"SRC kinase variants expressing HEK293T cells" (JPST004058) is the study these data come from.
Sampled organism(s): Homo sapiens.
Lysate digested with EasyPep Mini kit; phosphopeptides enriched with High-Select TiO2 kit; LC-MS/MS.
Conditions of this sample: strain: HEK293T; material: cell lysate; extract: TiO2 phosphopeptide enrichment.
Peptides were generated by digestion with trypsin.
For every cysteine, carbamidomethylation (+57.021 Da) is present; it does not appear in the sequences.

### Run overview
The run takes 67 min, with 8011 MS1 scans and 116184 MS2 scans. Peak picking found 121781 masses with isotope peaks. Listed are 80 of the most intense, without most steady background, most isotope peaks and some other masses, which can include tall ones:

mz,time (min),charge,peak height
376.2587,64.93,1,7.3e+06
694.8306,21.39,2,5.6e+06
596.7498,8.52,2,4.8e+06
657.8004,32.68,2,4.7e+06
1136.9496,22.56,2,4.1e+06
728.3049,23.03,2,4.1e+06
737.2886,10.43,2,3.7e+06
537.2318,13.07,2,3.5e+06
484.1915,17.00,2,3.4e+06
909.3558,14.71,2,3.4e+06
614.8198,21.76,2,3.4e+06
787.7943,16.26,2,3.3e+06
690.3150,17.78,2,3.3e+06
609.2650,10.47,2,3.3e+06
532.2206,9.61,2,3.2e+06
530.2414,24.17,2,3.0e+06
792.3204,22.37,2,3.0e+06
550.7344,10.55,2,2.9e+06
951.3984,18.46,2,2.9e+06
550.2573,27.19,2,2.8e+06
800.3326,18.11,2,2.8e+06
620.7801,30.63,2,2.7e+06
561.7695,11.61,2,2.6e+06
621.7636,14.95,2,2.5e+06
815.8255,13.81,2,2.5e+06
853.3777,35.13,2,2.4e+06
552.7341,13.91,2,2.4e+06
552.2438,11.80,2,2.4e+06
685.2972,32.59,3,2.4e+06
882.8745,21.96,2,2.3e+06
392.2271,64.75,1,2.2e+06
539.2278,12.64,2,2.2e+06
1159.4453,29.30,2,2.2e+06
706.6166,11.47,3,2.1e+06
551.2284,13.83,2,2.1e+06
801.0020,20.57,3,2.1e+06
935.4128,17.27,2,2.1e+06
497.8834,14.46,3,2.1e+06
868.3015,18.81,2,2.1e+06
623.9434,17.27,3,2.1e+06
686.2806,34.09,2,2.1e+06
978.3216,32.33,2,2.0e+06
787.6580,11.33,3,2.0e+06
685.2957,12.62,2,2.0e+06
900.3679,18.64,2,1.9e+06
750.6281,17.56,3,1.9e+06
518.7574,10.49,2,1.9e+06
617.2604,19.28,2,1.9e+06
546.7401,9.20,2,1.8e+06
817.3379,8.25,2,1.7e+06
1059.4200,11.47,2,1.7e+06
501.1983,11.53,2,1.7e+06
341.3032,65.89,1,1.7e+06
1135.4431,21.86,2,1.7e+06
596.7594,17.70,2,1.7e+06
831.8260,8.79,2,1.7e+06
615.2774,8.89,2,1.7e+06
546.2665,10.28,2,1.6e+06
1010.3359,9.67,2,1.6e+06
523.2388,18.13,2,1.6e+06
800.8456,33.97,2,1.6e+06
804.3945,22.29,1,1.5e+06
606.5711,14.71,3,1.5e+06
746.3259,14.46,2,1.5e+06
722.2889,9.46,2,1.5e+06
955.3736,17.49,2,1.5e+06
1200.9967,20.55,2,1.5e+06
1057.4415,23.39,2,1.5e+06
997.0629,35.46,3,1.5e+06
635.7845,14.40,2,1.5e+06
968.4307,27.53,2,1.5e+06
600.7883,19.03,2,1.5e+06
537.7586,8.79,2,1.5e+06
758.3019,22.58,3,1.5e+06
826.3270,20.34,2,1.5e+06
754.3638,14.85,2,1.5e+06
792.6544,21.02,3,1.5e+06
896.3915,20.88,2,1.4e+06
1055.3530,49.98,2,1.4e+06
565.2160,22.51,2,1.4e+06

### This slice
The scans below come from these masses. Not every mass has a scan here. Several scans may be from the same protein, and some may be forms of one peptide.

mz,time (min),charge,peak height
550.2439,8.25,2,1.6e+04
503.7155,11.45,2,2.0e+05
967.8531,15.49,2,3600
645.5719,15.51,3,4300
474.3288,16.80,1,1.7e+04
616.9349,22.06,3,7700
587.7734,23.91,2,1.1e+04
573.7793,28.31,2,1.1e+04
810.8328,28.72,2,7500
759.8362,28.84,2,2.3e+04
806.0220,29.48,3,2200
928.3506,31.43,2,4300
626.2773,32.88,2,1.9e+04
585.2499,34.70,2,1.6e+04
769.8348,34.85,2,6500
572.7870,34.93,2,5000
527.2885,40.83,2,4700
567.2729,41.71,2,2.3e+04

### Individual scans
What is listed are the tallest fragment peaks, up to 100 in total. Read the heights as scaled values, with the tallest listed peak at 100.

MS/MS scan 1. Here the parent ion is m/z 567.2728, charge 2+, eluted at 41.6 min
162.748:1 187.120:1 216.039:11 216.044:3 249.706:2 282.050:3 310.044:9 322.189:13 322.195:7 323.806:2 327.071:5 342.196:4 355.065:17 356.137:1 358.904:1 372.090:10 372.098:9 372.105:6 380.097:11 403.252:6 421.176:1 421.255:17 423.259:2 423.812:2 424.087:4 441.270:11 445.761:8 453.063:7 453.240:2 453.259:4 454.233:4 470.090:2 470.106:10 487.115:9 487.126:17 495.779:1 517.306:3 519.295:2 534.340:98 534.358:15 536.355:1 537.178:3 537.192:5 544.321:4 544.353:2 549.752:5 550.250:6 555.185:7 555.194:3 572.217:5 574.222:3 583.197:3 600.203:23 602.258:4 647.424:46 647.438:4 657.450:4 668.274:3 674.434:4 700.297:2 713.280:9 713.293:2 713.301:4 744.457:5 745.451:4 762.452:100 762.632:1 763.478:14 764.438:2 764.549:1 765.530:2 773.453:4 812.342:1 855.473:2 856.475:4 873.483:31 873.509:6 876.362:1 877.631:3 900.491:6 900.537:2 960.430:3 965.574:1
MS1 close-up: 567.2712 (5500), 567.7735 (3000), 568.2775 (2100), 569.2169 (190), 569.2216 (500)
Matched peaks:
322.189,y2
421.255,y3
534.340,y4
647.424,y5
762.452,y6
445.761,y7++
372.098,b2
487.126,b3
600.203,b4
713.293,b5
517.306,y4-NH3
873.483,y7-NH3
355.065,b2-NH3
470.090,b3-NH3
216.044,a1
572.217,a4
441.270,internal-DILV
Plausible peptides:
1) Y[+79.9663]QDILVFR, probability 99%
Source protein: Spermidine synthase (SRM, P19623)

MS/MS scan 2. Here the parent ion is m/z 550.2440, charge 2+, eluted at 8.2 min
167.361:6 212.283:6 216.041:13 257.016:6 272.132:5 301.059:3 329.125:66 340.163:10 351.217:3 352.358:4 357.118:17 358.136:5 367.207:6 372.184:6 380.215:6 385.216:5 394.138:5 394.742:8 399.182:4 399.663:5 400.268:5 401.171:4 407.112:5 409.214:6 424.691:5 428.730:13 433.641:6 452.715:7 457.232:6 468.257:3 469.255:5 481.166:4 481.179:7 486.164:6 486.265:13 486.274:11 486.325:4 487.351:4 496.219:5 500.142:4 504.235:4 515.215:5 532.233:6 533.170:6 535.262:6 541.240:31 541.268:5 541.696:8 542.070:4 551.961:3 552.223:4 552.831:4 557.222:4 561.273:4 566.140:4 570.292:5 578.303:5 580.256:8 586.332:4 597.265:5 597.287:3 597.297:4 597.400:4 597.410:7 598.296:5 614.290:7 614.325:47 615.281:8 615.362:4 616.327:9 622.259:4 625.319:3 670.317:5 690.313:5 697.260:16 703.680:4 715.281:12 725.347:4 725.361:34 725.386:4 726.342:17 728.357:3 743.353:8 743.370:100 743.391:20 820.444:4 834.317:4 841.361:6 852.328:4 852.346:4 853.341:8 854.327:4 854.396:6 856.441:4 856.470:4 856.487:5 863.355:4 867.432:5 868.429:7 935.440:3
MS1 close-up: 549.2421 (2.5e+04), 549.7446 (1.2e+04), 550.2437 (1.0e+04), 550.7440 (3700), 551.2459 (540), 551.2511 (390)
Matched peaks:
385.216,y3
486.265,y4
614.325,y5
743.370,y6
372.184,y6++
856.441,y7
428.730,y7++
357.118,b2
486.164,b3
715.281,b5
852.328,b6
367.207,y3-H2O
468.257,y4-H2O
597.297,y5-NH3
725.361,y6-H2O
726.342,y6-NH3
697.260,b5-H2O
834.317,b6-H2O
216.041,a1
329.125,a2
541.240,parent-H2O++
340.163,internal-THT
Plausible peptides:
1) Y[+79.9663]IEQTHTK, probability 99%
Source protein: DNA endonuclease RBBP8 (RBBP8, Q99708)

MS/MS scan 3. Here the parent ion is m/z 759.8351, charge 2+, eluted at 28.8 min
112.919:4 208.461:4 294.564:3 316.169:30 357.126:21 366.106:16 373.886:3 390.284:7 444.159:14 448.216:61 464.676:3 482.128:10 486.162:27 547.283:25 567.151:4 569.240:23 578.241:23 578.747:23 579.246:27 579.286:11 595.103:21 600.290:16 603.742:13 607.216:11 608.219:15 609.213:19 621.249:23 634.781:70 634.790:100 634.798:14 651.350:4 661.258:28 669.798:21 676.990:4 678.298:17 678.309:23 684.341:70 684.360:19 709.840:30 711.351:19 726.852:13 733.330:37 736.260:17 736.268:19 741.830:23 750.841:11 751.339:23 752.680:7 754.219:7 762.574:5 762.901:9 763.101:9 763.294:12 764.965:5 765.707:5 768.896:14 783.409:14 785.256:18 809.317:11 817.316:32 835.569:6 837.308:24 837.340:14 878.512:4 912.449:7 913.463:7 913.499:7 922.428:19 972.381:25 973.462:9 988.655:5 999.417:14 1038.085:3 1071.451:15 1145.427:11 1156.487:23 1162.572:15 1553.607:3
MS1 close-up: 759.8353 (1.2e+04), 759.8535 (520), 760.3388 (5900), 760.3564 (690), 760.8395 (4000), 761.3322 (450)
Matched peaks:
448.216,y4
547.283,y5
684.341,y6
783.409,y7
912.449,y8
578.241,y9++
634.790,y10++
678.298,y11++
607.216,b4
736.260,b5
972.381,b7
1071.451,b8
569.240,y9-H2O++
669.798,y11-NH3++
817.316,b6-H2O
486.162,internal-LY[+79.9663]E
578.747,y9++ 13C
579.246,y9++ 13C2
Plausible peptides:
1) YSLY[+79.9663]EVHVSGER, probability 99%
Source protein: Afadin (AFDN, P55196)

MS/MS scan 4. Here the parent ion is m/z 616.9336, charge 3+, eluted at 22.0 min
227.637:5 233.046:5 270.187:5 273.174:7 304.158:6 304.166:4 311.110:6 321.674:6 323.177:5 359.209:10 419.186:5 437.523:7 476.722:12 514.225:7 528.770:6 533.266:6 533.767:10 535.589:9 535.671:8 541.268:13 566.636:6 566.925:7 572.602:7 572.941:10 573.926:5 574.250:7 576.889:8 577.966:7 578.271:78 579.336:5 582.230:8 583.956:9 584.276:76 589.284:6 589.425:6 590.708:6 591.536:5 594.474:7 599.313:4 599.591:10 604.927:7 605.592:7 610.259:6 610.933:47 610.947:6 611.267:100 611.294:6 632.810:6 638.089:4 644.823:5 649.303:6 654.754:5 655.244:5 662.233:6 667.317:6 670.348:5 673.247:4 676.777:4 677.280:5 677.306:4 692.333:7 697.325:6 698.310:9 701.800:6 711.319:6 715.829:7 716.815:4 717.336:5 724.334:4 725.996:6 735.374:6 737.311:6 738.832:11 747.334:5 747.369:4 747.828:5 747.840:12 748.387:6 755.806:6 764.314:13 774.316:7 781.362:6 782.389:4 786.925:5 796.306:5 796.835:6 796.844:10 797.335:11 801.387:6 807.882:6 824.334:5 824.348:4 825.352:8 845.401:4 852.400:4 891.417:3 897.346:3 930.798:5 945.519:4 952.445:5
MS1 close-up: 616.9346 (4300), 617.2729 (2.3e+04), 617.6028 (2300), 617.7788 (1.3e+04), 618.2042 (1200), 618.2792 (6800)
Matched peaks:
304.158,y2
419.186,y3
677.280,y5
824.348,y6
952.445,y7
476.722,y7++
533.266,y8++
573.926,y13+++
655.244,b5
897.346,b7
589.284,y9-NH3++
747.334,y12-H3PO4++
724.334,b12-H3PO4++
764.314,b12-H2O++
584.276,parent-H3PO4+++
610.933,parent-H2O+++
611.267,parent-NH3+++
Plausible peptides:
1) EKT[+79.9663]ESELKFEEDER, probability 70%
2) EKTES[+79.9663]ELKFEEDER, probability 25%
The doubt is over which residue is modified.
Source protein: Microtubule-actin cross-linking factor 1, isoforms 6/7 (MACF1, O94854)

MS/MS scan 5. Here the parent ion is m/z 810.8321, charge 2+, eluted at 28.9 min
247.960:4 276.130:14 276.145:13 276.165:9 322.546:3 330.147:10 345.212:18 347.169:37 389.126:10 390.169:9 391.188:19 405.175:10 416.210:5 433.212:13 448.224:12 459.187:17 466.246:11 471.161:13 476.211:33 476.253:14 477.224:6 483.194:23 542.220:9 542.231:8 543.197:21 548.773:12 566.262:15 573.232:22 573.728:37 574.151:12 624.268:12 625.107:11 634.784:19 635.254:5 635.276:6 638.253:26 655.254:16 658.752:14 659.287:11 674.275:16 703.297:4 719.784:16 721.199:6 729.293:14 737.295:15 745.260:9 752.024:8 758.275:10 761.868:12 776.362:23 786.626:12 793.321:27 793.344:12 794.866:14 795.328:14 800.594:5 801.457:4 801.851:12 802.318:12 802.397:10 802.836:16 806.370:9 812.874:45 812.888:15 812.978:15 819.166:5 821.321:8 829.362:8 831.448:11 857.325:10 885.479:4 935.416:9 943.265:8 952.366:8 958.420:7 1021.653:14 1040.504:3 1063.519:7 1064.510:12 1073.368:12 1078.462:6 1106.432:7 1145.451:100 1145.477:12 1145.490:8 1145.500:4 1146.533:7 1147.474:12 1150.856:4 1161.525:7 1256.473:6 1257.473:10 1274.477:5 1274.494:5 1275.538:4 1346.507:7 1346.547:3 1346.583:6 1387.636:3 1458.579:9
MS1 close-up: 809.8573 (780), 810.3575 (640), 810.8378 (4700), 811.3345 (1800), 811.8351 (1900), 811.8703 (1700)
Matched peaks:
276.165,y2
391.188,y3
635.254,y5
1145.451,y9
573.232,y9++
1274.494,y10
737.295,y12++
276.130,b2
347.169,b3
476.211,b4
1256.473,y10-H2O
1257.473,y10-NH3
330.147,b3-NH3
459.187,b4-NH3
802.318,parent-NH3++
Plausible peptides:
1) FQAEPY[+79.9663]GLEDDTR, probability 99%
Source protein: Splicing regulator ARVCF (ARVCF, O00192)

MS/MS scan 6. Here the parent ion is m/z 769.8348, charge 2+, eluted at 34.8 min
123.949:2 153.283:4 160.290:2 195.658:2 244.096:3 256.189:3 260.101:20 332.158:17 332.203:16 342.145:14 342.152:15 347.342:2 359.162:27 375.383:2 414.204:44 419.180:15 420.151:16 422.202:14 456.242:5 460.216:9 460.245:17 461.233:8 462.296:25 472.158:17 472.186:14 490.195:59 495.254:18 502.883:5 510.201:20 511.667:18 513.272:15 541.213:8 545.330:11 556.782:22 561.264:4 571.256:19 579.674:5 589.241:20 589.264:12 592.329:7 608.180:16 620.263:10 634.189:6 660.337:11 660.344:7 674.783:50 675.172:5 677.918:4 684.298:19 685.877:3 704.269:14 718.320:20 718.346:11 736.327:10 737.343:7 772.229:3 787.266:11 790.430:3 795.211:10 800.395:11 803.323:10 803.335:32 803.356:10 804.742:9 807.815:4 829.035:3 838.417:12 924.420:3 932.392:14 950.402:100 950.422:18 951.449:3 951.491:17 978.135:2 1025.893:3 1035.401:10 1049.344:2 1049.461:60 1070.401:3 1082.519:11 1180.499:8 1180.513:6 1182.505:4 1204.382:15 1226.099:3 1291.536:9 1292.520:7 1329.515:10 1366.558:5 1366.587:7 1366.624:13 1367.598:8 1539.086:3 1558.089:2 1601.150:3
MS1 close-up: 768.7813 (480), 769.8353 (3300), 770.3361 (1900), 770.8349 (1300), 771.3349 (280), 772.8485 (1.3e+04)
Matched peaks:
461.233,y4
704.269,y5
803.335,y6
950.402,y7
1049.461,y8
1180.513,y9
1366.587,y11
359.162,b4
490.195,b5
589.264,b6
736.327,b7
932.392,y7-H2O
1291.536,y10-H2O
1292.520,y10-NH3
674.783,y11-H2O++
472.186,b5-H2O
571.256,b6-H2O
718.320,b7-H2O
589.241,internal-VFVY[+79.9663]
1367.598,y11 13C
Plausible peptides:
1) TAGEMVFVY[+79.9663]ENAK, probability 99%
Source protein: BTB/POZ domain-containing protein 10 (BTBD10, Q9BSF8)

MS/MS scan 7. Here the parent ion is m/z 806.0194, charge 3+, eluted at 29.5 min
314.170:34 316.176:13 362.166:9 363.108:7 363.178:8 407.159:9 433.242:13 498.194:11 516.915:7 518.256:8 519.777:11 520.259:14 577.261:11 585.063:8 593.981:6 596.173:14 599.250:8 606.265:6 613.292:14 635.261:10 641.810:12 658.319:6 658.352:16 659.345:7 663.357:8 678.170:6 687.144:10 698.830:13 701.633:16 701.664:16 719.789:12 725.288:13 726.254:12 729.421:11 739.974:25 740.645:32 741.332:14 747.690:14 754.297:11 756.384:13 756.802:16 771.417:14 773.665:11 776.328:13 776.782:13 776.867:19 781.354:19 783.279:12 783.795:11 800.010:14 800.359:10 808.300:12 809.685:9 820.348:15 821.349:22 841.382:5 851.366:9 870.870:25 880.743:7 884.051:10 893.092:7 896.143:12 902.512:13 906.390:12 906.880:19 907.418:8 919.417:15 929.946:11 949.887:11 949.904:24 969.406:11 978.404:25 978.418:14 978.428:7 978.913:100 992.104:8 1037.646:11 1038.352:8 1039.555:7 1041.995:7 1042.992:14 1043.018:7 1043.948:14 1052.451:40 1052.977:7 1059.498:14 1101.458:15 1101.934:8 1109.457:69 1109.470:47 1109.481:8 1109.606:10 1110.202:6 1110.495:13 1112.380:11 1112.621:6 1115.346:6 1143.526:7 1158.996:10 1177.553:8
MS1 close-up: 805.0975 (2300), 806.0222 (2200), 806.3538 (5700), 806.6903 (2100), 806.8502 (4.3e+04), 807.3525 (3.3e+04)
Matched peaks:
698.830,y12++
820.348,y13++
870.870,y14++
906.390,y15++
949.904,y16++
978.404,y17++
701.633,y18+++
1109.457,y19++
739.974,y19+++
1158.996,y20++
314.170,b3
518.256,b5
969.406,y17-H2O++
658.319,b7-H2O
800.010,parent-H2O+++
800.359,parent-NH3+++
Plausible peptides:
1) VVDFGSATY[+79.9663]DDEHHSTLVSTR, probability 90%
Source protein: Dual specificity protein kinase CLK1 (CLK1, P49759) (or a close relative)

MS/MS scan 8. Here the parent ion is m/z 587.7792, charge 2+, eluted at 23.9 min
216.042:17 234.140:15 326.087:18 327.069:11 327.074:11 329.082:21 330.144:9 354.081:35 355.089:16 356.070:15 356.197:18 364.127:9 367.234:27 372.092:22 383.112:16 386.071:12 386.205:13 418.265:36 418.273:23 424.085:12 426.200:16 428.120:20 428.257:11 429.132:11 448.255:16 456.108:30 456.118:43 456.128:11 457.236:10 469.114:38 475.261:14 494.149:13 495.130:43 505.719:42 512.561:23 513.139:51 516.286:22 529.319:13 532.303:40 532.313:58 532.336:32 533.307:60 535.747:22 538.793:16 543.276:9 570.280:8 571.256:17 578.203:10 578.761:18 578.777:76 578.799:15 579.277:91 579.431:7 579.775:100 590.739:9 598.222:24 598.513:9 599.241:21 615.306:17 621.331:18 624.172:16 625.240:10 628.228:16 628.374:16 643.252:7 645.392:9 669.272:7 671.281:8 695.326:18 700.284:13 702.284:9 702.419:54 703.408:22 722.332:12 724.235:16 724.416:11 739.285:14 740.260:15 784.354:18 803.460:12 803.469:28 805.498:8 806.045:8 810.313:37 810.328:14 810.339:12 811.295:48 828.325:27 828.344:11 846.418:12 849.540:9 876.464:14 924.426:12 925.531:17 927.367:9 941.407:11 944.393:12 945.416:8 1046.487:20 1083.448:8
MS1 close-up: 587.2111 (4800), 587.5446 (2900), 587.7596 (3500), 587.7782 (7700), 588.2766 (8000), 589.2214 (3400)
Matched peaks:
234.140,y2
418.265,y4
532.313,y5
645.392,y6
702.419,y7
803.460,y8
1046.487,y9
372.092,b2
643.252,b5
828.325,b7
941.407,b8
628.374,y6-NH3
354.081,b2-H2O
456.118,b3-NH3
513.139,b4-NH3
625.240,b5-H2O
739.285,b6-H2O
740.260,b6-NH3
810.313,b7-H2O
811.295,b7-NH3
538.793,parent-H3PO4++
578.777,parent-H2O++
386.205,internal-TGIN
216.042,imm. Y(ph)
579.277,parent-H2O++ 13C
579.775,parent-H2O++ 13C2
Plausible peptides:
1) QY[+79.9663]TGINAISK, probability 99%
Source protein: Actin-related protein 3 (ACTR3, P61158)

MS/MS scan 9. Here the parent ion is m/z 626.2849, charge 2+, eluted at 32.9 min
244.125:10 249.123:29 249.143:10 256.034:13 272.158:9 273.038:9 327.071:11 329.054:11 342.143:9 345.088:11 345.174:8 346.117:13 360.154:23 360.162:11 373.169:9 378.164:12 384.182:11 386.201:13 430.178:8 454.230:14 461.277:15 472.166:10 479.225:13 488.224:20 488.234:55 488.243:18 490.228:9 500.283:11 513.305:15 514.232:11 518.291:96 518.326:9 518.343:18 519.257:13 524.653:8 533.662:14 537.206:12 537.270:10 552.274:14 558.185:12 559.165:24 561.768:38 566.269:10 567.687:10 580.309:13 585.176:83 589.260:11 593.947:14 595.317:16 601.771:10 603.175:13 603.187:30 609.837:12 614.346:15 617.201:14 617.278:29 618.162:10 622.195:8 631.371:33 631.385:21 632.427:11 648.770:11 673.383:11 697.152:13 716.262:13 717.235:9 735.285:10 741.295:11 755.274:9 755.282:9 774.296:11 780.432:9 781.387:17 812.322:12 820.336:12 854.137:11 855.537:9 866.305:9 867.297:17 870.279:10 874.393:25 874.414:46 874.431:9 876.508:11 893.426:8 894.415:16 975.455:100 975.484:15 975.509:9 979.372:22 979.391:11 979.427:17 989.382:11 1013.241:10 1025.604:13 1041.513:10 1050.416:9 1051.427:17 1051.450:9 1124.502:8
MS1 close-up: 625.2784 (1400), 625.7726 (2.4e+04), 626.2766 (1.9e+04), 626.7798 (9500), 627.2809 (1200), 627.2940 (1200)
Matched peaks:
461.277,y4
518.291,y5
631.371,y6
874.414,y7
975.455,y8
488.234,y8++
561.768,y9++
378.164,b3
244.125,y2-NH3
500.283,y5-H2O
614.346,y6-NH3
479.225,y8-H2O++
360.154,b3-H2O
603.187,b4-H2O
716.262,b5-H2O
249.123,a2
617.278,parent-H2O++
Plausible peptides:
1) EFTY[+79.9663]IGSLNK, probability 99%
Source protein: PR domain zinc finger protein 2 (PRDM2, Q13029)

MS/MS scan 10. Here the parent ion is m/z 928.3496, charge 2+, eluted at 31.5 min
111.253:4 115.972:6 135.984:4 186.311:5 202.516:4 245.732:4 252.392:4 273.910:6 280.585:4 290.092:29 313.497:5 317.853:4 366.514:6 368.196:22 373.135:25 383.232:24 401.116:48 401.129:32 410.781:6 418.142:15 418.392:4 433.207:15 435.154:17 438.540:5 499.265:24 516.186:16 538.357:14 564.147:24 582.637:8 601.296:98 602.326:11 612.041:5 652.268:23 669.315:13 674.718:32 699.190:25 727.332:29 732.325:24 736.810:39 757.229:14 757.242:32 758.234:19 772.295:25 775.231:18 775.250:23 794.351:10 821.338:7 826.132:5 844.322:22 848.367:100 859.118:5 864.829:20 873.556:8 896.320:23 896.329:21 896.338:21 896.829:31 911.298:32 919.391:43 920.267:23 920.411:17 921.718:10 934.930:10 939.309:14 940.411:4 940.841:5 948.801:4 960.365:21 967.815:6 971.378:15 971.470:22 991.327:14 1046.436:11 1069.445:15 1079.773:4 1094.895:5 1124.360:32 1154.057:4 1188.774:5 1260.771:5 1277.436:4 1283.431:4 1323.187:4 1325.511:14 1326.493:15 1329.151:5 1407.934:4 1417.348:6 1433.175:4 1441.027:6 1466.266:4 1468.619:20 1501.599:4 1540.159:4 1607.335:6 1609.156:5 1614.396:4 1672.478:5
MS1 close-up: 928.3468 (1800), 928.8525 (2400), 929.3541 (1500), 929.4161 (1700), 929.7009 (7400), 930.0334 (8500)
Matched peaks:
433.207,y3
601.296,y5
732.325,y6
775.231,b5
1124.360,b8
401.116,b3-H2O
757.229,b5-H2O
991.327,b7-H2O
Plausible peptides:
1) ECEIY[+79.9663]YADMPAEER, probability 90%
Source protein: DNA endonuclease RBBP8 (RBBP8, Q99708)

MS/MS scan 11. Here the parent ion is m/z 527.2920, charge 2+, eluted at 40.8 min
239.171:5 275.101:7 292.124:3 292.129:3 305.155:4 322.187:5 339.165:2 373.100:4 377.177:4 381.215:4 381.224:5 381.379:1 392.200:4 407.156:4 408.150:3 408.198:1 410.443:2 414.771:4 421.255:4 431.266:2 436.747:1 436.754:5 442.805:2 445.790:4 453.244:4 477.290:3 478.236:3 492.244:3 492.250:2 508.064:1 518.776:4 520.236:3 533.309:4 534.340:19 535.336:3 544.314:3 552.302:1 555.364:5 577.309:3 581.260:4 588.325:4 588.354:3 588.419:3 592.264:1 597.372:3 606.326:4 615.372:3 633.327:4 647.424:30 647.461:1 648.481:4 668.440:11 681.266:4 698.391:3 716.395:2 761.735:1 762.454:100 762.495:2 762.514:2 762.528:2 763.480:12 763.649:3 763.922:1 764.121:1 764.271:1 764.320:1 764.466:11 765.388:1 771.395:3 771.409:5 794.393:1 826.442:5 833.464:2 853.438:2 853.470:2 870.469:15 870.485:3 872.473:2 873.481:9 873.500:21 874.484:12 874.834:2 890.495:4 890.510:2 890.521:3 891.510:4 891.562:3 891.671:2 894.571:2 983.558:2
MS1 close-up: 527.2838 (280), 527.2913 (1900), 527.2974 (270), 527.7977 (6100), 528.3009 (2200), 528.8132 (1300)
Relative to scan 1, the neutral mass is about 79.96 Da lighter. Shared peaks include scan 1's y2, y3, y4, y5 and y6. Shifted by that mass: scan 1's b2 to 292.129, b3 to 407.156, b4 to 520.236, b5 to 633.327.
Matched peaks:
322.187,y2
421.255,y3
534.340,y4
647.424,y5
762.454,y6
890.510,y7
292.129,b2
407.156,b3
520.236,b4
633.327,b5
873.481,y7-NH3
436.754,y7-H2O++
275.101,b2-NH3
492.244,a4
518.776,parent-NH3++
Plausible peptides:
1) YQDILVFR, probability 99%
Source protein: Spermidine synthase (SRM, P19623)

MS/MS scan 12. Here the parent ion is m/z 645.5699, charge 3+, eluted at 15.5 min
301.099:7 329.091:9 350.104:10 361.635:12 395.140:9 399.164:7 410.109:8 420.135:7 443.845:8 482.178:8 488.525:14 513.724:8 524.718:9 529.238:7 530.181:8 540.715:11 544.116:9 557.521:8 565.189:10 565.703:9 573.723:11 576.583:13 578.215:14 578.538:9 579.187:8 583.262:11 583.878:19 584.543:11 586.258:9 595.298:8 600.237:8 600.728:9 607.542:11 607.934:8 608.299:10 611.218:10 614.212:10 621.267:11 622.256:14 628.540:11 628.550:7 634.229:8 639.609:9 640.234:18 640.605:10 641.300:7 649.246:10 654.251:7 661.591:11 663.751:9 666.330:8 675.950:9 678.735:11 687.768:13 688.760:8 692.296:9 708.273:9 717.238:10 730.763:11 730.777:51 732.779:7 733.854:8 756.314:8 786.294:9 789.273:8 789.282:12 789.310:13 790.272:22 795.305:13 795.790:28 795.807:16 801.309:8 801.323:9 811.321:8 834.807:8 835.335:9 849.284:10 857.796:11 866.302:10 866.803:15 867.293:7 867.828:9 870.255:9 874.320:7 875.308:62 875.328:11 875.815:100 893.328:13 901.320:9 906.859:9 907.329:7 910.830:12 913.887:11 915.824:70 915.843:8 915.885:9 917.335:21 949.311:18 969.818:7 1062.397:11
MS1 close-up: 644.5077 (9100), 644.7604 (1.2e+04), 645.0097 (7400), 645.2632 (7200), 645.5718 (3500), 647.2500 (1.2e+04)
Matched peaks:
789.273,y5
395.140,y5++
949.311,y6
1062.397,y7
600.237,y8++
730.777,y11++
795.305,y12++
875.308,y13++
583.878,y13+++
910.830,y14++
573.723,b10++
622.256,b11++
678.735,y10-NH3++
786.294,y12-H2O++
866.302,y13-H2O++
866.803,y13-NH3++
329.091,b3-NH3
399.164,internal-SSSH
614.212,internal-ICPY[+79.9663]
795.807,y12++ 13C
875.815,y13++ 13C
Plausible peptides:
1) NACESSSHICPY[+79.9663]CNR, probability 99%
Source protein: PR domain zinc finger protein 2 (PRDM2, Q13029)

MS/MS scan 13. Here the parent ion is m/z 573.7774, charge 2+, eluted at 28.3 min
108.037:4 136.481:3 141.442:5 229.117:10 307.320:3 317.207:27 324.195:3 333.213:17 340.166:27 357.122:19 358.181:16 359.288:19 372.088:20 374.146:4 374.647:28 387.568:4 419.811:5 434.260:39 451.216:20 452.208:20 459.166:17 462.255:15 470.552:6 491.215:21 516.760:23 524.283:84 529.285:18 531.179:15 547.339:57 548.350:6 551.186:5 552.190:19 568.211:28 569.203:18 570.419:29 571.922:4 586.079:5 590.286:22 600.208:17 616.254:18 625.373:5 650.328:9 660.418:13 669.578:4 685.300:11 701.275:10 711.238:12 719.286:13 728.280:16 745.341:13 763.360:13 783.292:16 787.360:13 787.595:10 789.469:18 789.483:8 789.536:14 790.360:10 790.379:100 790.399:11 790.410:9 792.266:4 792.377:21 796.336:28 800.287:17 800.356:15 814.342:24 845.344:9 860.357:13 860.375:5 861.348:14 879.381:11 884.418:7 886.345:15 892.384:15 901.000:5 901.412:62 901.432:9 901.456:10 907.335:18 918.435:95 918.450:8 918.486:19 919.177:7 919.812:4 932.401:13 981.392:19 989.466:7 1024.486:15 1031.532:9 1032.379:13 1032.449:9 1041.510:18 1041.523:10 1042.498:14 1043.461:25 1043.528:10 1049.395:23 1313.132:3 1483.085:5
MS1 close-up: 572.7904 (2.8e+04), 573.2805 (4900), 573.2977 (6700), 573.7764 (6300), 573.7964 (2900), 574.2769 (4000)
Matched peaks:
333.213,y3
434.260,y4
547.339,y5
790.379,y6
918.435,y7
1031.532,y8
229.117,b2
600.208,b4
814.342,b6
901.412,y7-NH3
451.216,y7-NH3++
796.336,b6-H2O
Plausible peptides:
1) DLQY[+79.9663]ITVSK, probability 99%
Source protein: Afadin (AFDN, P55196)

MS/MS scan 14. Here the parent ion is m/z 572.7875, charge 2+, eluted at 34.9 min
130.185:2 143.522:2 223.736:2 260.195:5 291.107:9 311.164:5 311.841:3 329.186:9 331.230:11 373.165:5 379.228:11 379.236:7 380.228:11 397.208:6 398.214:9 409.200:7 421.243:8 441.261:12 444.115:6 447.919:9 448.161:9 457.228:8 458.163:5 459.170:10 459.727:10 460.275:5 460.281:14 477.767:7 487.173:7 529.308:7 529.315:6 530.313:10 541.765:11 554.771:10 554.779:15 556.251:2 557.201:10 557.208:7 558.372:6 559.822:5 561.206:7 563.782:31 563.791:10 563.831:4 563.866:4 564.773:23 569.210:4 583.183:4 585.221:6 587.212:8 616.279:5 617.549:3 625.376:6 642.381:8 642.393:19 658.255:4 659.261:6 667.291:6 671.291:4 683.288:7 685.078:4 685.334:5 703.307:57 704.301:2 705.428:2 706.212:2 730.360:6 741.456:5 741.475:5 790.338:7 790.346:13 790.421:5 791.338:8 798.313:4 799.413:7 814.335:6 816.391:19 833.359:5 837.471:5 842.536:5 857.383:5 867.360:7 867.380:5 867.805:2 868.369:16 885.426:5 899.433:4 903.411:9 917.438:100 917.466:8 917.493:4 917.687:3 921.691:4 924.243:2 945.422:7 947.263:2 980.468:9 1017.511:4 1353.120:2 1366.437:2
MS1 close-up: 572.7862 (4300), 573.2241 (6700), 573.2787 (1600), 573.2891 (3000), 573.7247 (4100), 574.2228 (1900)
Matched peaks:
260.195,y2
331.230,y3
460.275,y4
703.307,y5
816.391,y6
917.438,y7
329.186,b3
814.335,b6
899.433,y7-H2O
667.291,b5-H2O
867.360,b7-H2O
563.782,parent-H2O++
444.115,internal-Y[+79.9663]EA
557.201,internal-LY[+79.9663]EA
587.212,internal-TLY[+79.9663]E
Plausible peptides:
1) QVTLY[+79.9663]EALK, probability 99%
Source protein: DNA endonuclease RBBP8 (RBBP8, Q99708)

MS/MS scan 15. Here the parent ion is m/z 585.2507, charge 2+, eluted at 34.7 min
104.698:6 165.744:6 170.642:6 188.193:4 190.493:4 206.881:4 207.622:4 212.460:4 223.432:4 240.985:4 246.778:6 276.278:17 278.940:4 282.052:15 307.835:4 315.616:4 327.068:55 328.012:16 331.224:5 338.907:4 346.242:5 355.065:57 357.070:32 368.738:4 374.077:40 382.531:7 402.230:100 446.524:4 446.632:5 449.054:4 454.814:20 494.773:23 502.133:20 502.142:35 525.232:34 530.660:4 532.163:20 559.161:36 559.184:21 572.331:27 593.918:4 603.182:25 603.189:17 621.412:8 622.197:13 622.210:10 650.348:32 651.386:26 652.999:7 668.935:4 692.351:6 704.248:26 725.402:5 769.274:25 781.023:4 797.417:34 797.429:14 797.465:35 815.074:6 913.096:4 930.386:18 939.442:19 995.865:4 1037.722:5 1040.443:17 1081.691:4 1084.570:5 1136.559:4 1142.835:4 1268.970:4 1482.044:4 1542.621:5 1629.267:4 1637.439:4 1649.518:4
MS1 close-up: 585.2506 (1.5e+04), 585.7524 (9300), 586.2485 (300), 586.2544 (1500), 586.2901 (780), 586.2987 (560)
Matched peaks:
402.230,y4
650.348,y6
797.417,y7
1040.443,y8
355.065,b2-H2O
502.133,b3-H2O
603.182,b4-H2O
Plausible peptides:
1) EY[+79.9663]FTFPASK, probability 99%
Source protein: Afadin (AFDN, P55196)

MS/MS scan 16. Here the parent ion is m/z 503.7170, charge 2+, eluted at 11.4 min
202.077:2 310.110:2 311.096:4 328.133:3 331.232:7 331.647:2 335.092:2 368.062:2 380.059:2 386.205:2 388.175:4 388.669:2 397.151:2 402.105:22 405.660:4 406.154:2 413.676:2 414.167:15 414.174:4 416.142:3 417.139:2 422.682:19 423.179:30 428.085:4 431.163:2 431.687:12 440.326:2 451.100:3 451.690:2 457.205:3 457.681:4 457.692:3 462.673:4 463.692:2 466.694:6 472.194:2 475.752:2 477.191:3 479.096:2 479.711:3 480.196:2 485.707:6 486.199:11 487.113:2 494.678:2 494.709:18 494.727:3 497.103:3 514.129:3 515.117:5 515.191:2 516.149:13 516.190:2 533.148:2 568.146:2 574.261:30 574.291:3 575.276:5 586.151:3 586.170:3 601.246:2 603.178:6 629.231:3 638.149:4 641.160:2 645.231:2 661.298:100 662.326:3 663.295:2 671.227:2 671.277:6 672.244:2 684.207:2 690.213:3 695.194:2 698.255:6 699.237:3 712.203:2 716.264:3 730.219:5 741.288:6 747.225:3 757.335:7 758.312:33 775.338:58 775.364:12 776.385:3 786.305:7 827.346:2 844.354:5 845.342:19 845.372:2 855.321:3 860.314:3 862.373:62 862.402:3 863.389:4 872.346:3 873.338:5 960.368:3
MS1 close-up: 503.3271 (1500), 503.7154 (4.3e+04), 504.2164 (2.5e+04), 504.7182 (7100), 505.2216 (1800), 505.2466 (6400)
Matched peaks:
331.232,y3
574.261,y4
661.298,y5
775.338,y6
388.175,y6++
862.373,y7
431.687,y7++
747.225,b7
860.314,b8
757.335,y6-H2O
758.312,y6-NH3
844.354,y7-H2O
845.342,y7-NH3
422.682,y7-H2O++
423.179,y7-NH3++
466.694,y8-NH3++
416.142,b5-NH3
730.219,b7-NH3
494.709,parent-H2O++
402.105,internal-SY[+79.9663]A
515.191,internal-SY[+79.9663]AI
516.149,internal-NSY[+79.9663]A
Plausible peptides:
1) GSSNSY[+79.9663]AIK, probability 99%
Source protein: Small ribosomal subunit protein uS7 (RPS5, P46782)

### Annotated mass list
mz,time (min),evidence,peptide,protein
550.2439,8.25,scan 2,Y[+79.9663]IEQTHTK,RBBP8
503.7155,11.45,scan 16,GSSNSY[+79.9663]AIK,RPS5
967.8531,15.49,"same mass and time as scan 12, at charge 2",NACESSSHICPY[+79.9663]CNR,PRDM2
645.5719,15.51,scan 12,NACESSSHICPY[+79.9663]CNR,PRDM2
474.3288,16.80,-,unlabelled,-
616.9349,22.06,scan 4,EKT[+79.9663]ESELKFEEDER (site uncertain),MACF1
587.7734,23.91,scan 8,QY[+79.9663]TGINAISK,ACTR3
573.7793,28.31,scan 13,DLQY[+79.9663]ITVSK,AFDN
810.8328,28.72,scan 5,FQAEPY[+79.9663]GLEDDTR,ARVCF
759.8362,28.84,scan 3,YSLY[+79.9663]EVHVSGER,AFDN
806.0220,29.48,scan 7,VVDFGSATY[+79.9663]DDEHHSTLVSTR,CLK1 (or a close relative)
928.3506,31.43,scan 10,ECEIY[+79.9663]YADMPAEER,RBBP8
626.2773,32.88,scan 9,EFTY[+79.9663]IGSLNK,PRDM2
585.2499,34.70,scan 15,EY[+79.9663]FTFPASK,AFDN
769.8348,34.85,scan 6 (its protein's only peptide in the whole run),TAGEMVFVY[+79.9663]ENAK,BTBD10 (rests on one peptide)
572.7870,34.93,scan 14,QVTLY[+79.9663]EALK,RBBP8
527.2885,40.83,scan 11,YQDILVFR,SRM
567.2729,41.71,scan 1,Y[+79.9663]QDILVFR,SRM

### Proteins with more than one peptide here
- Scans 2, 10 and 14: 3 peptides of DNA endonuclease RBBP8 (RBBP8, Q99708). These scans cover residues 186-193, 518-526 and 815-828 of its 897 residues.
- Scans 3, 13 and 15: 3 peptides of Afadin (AFDN, P55196). These scans cover residues 91-102, 1229-1237 and 1494-1502 of its 1824 residues.
- Scans 9 and 12: 2 peptides of PR domain zinc finger protein 2 (PRDM2, Q13029). These scans cover residues 1448-1472 of its 1718 residues.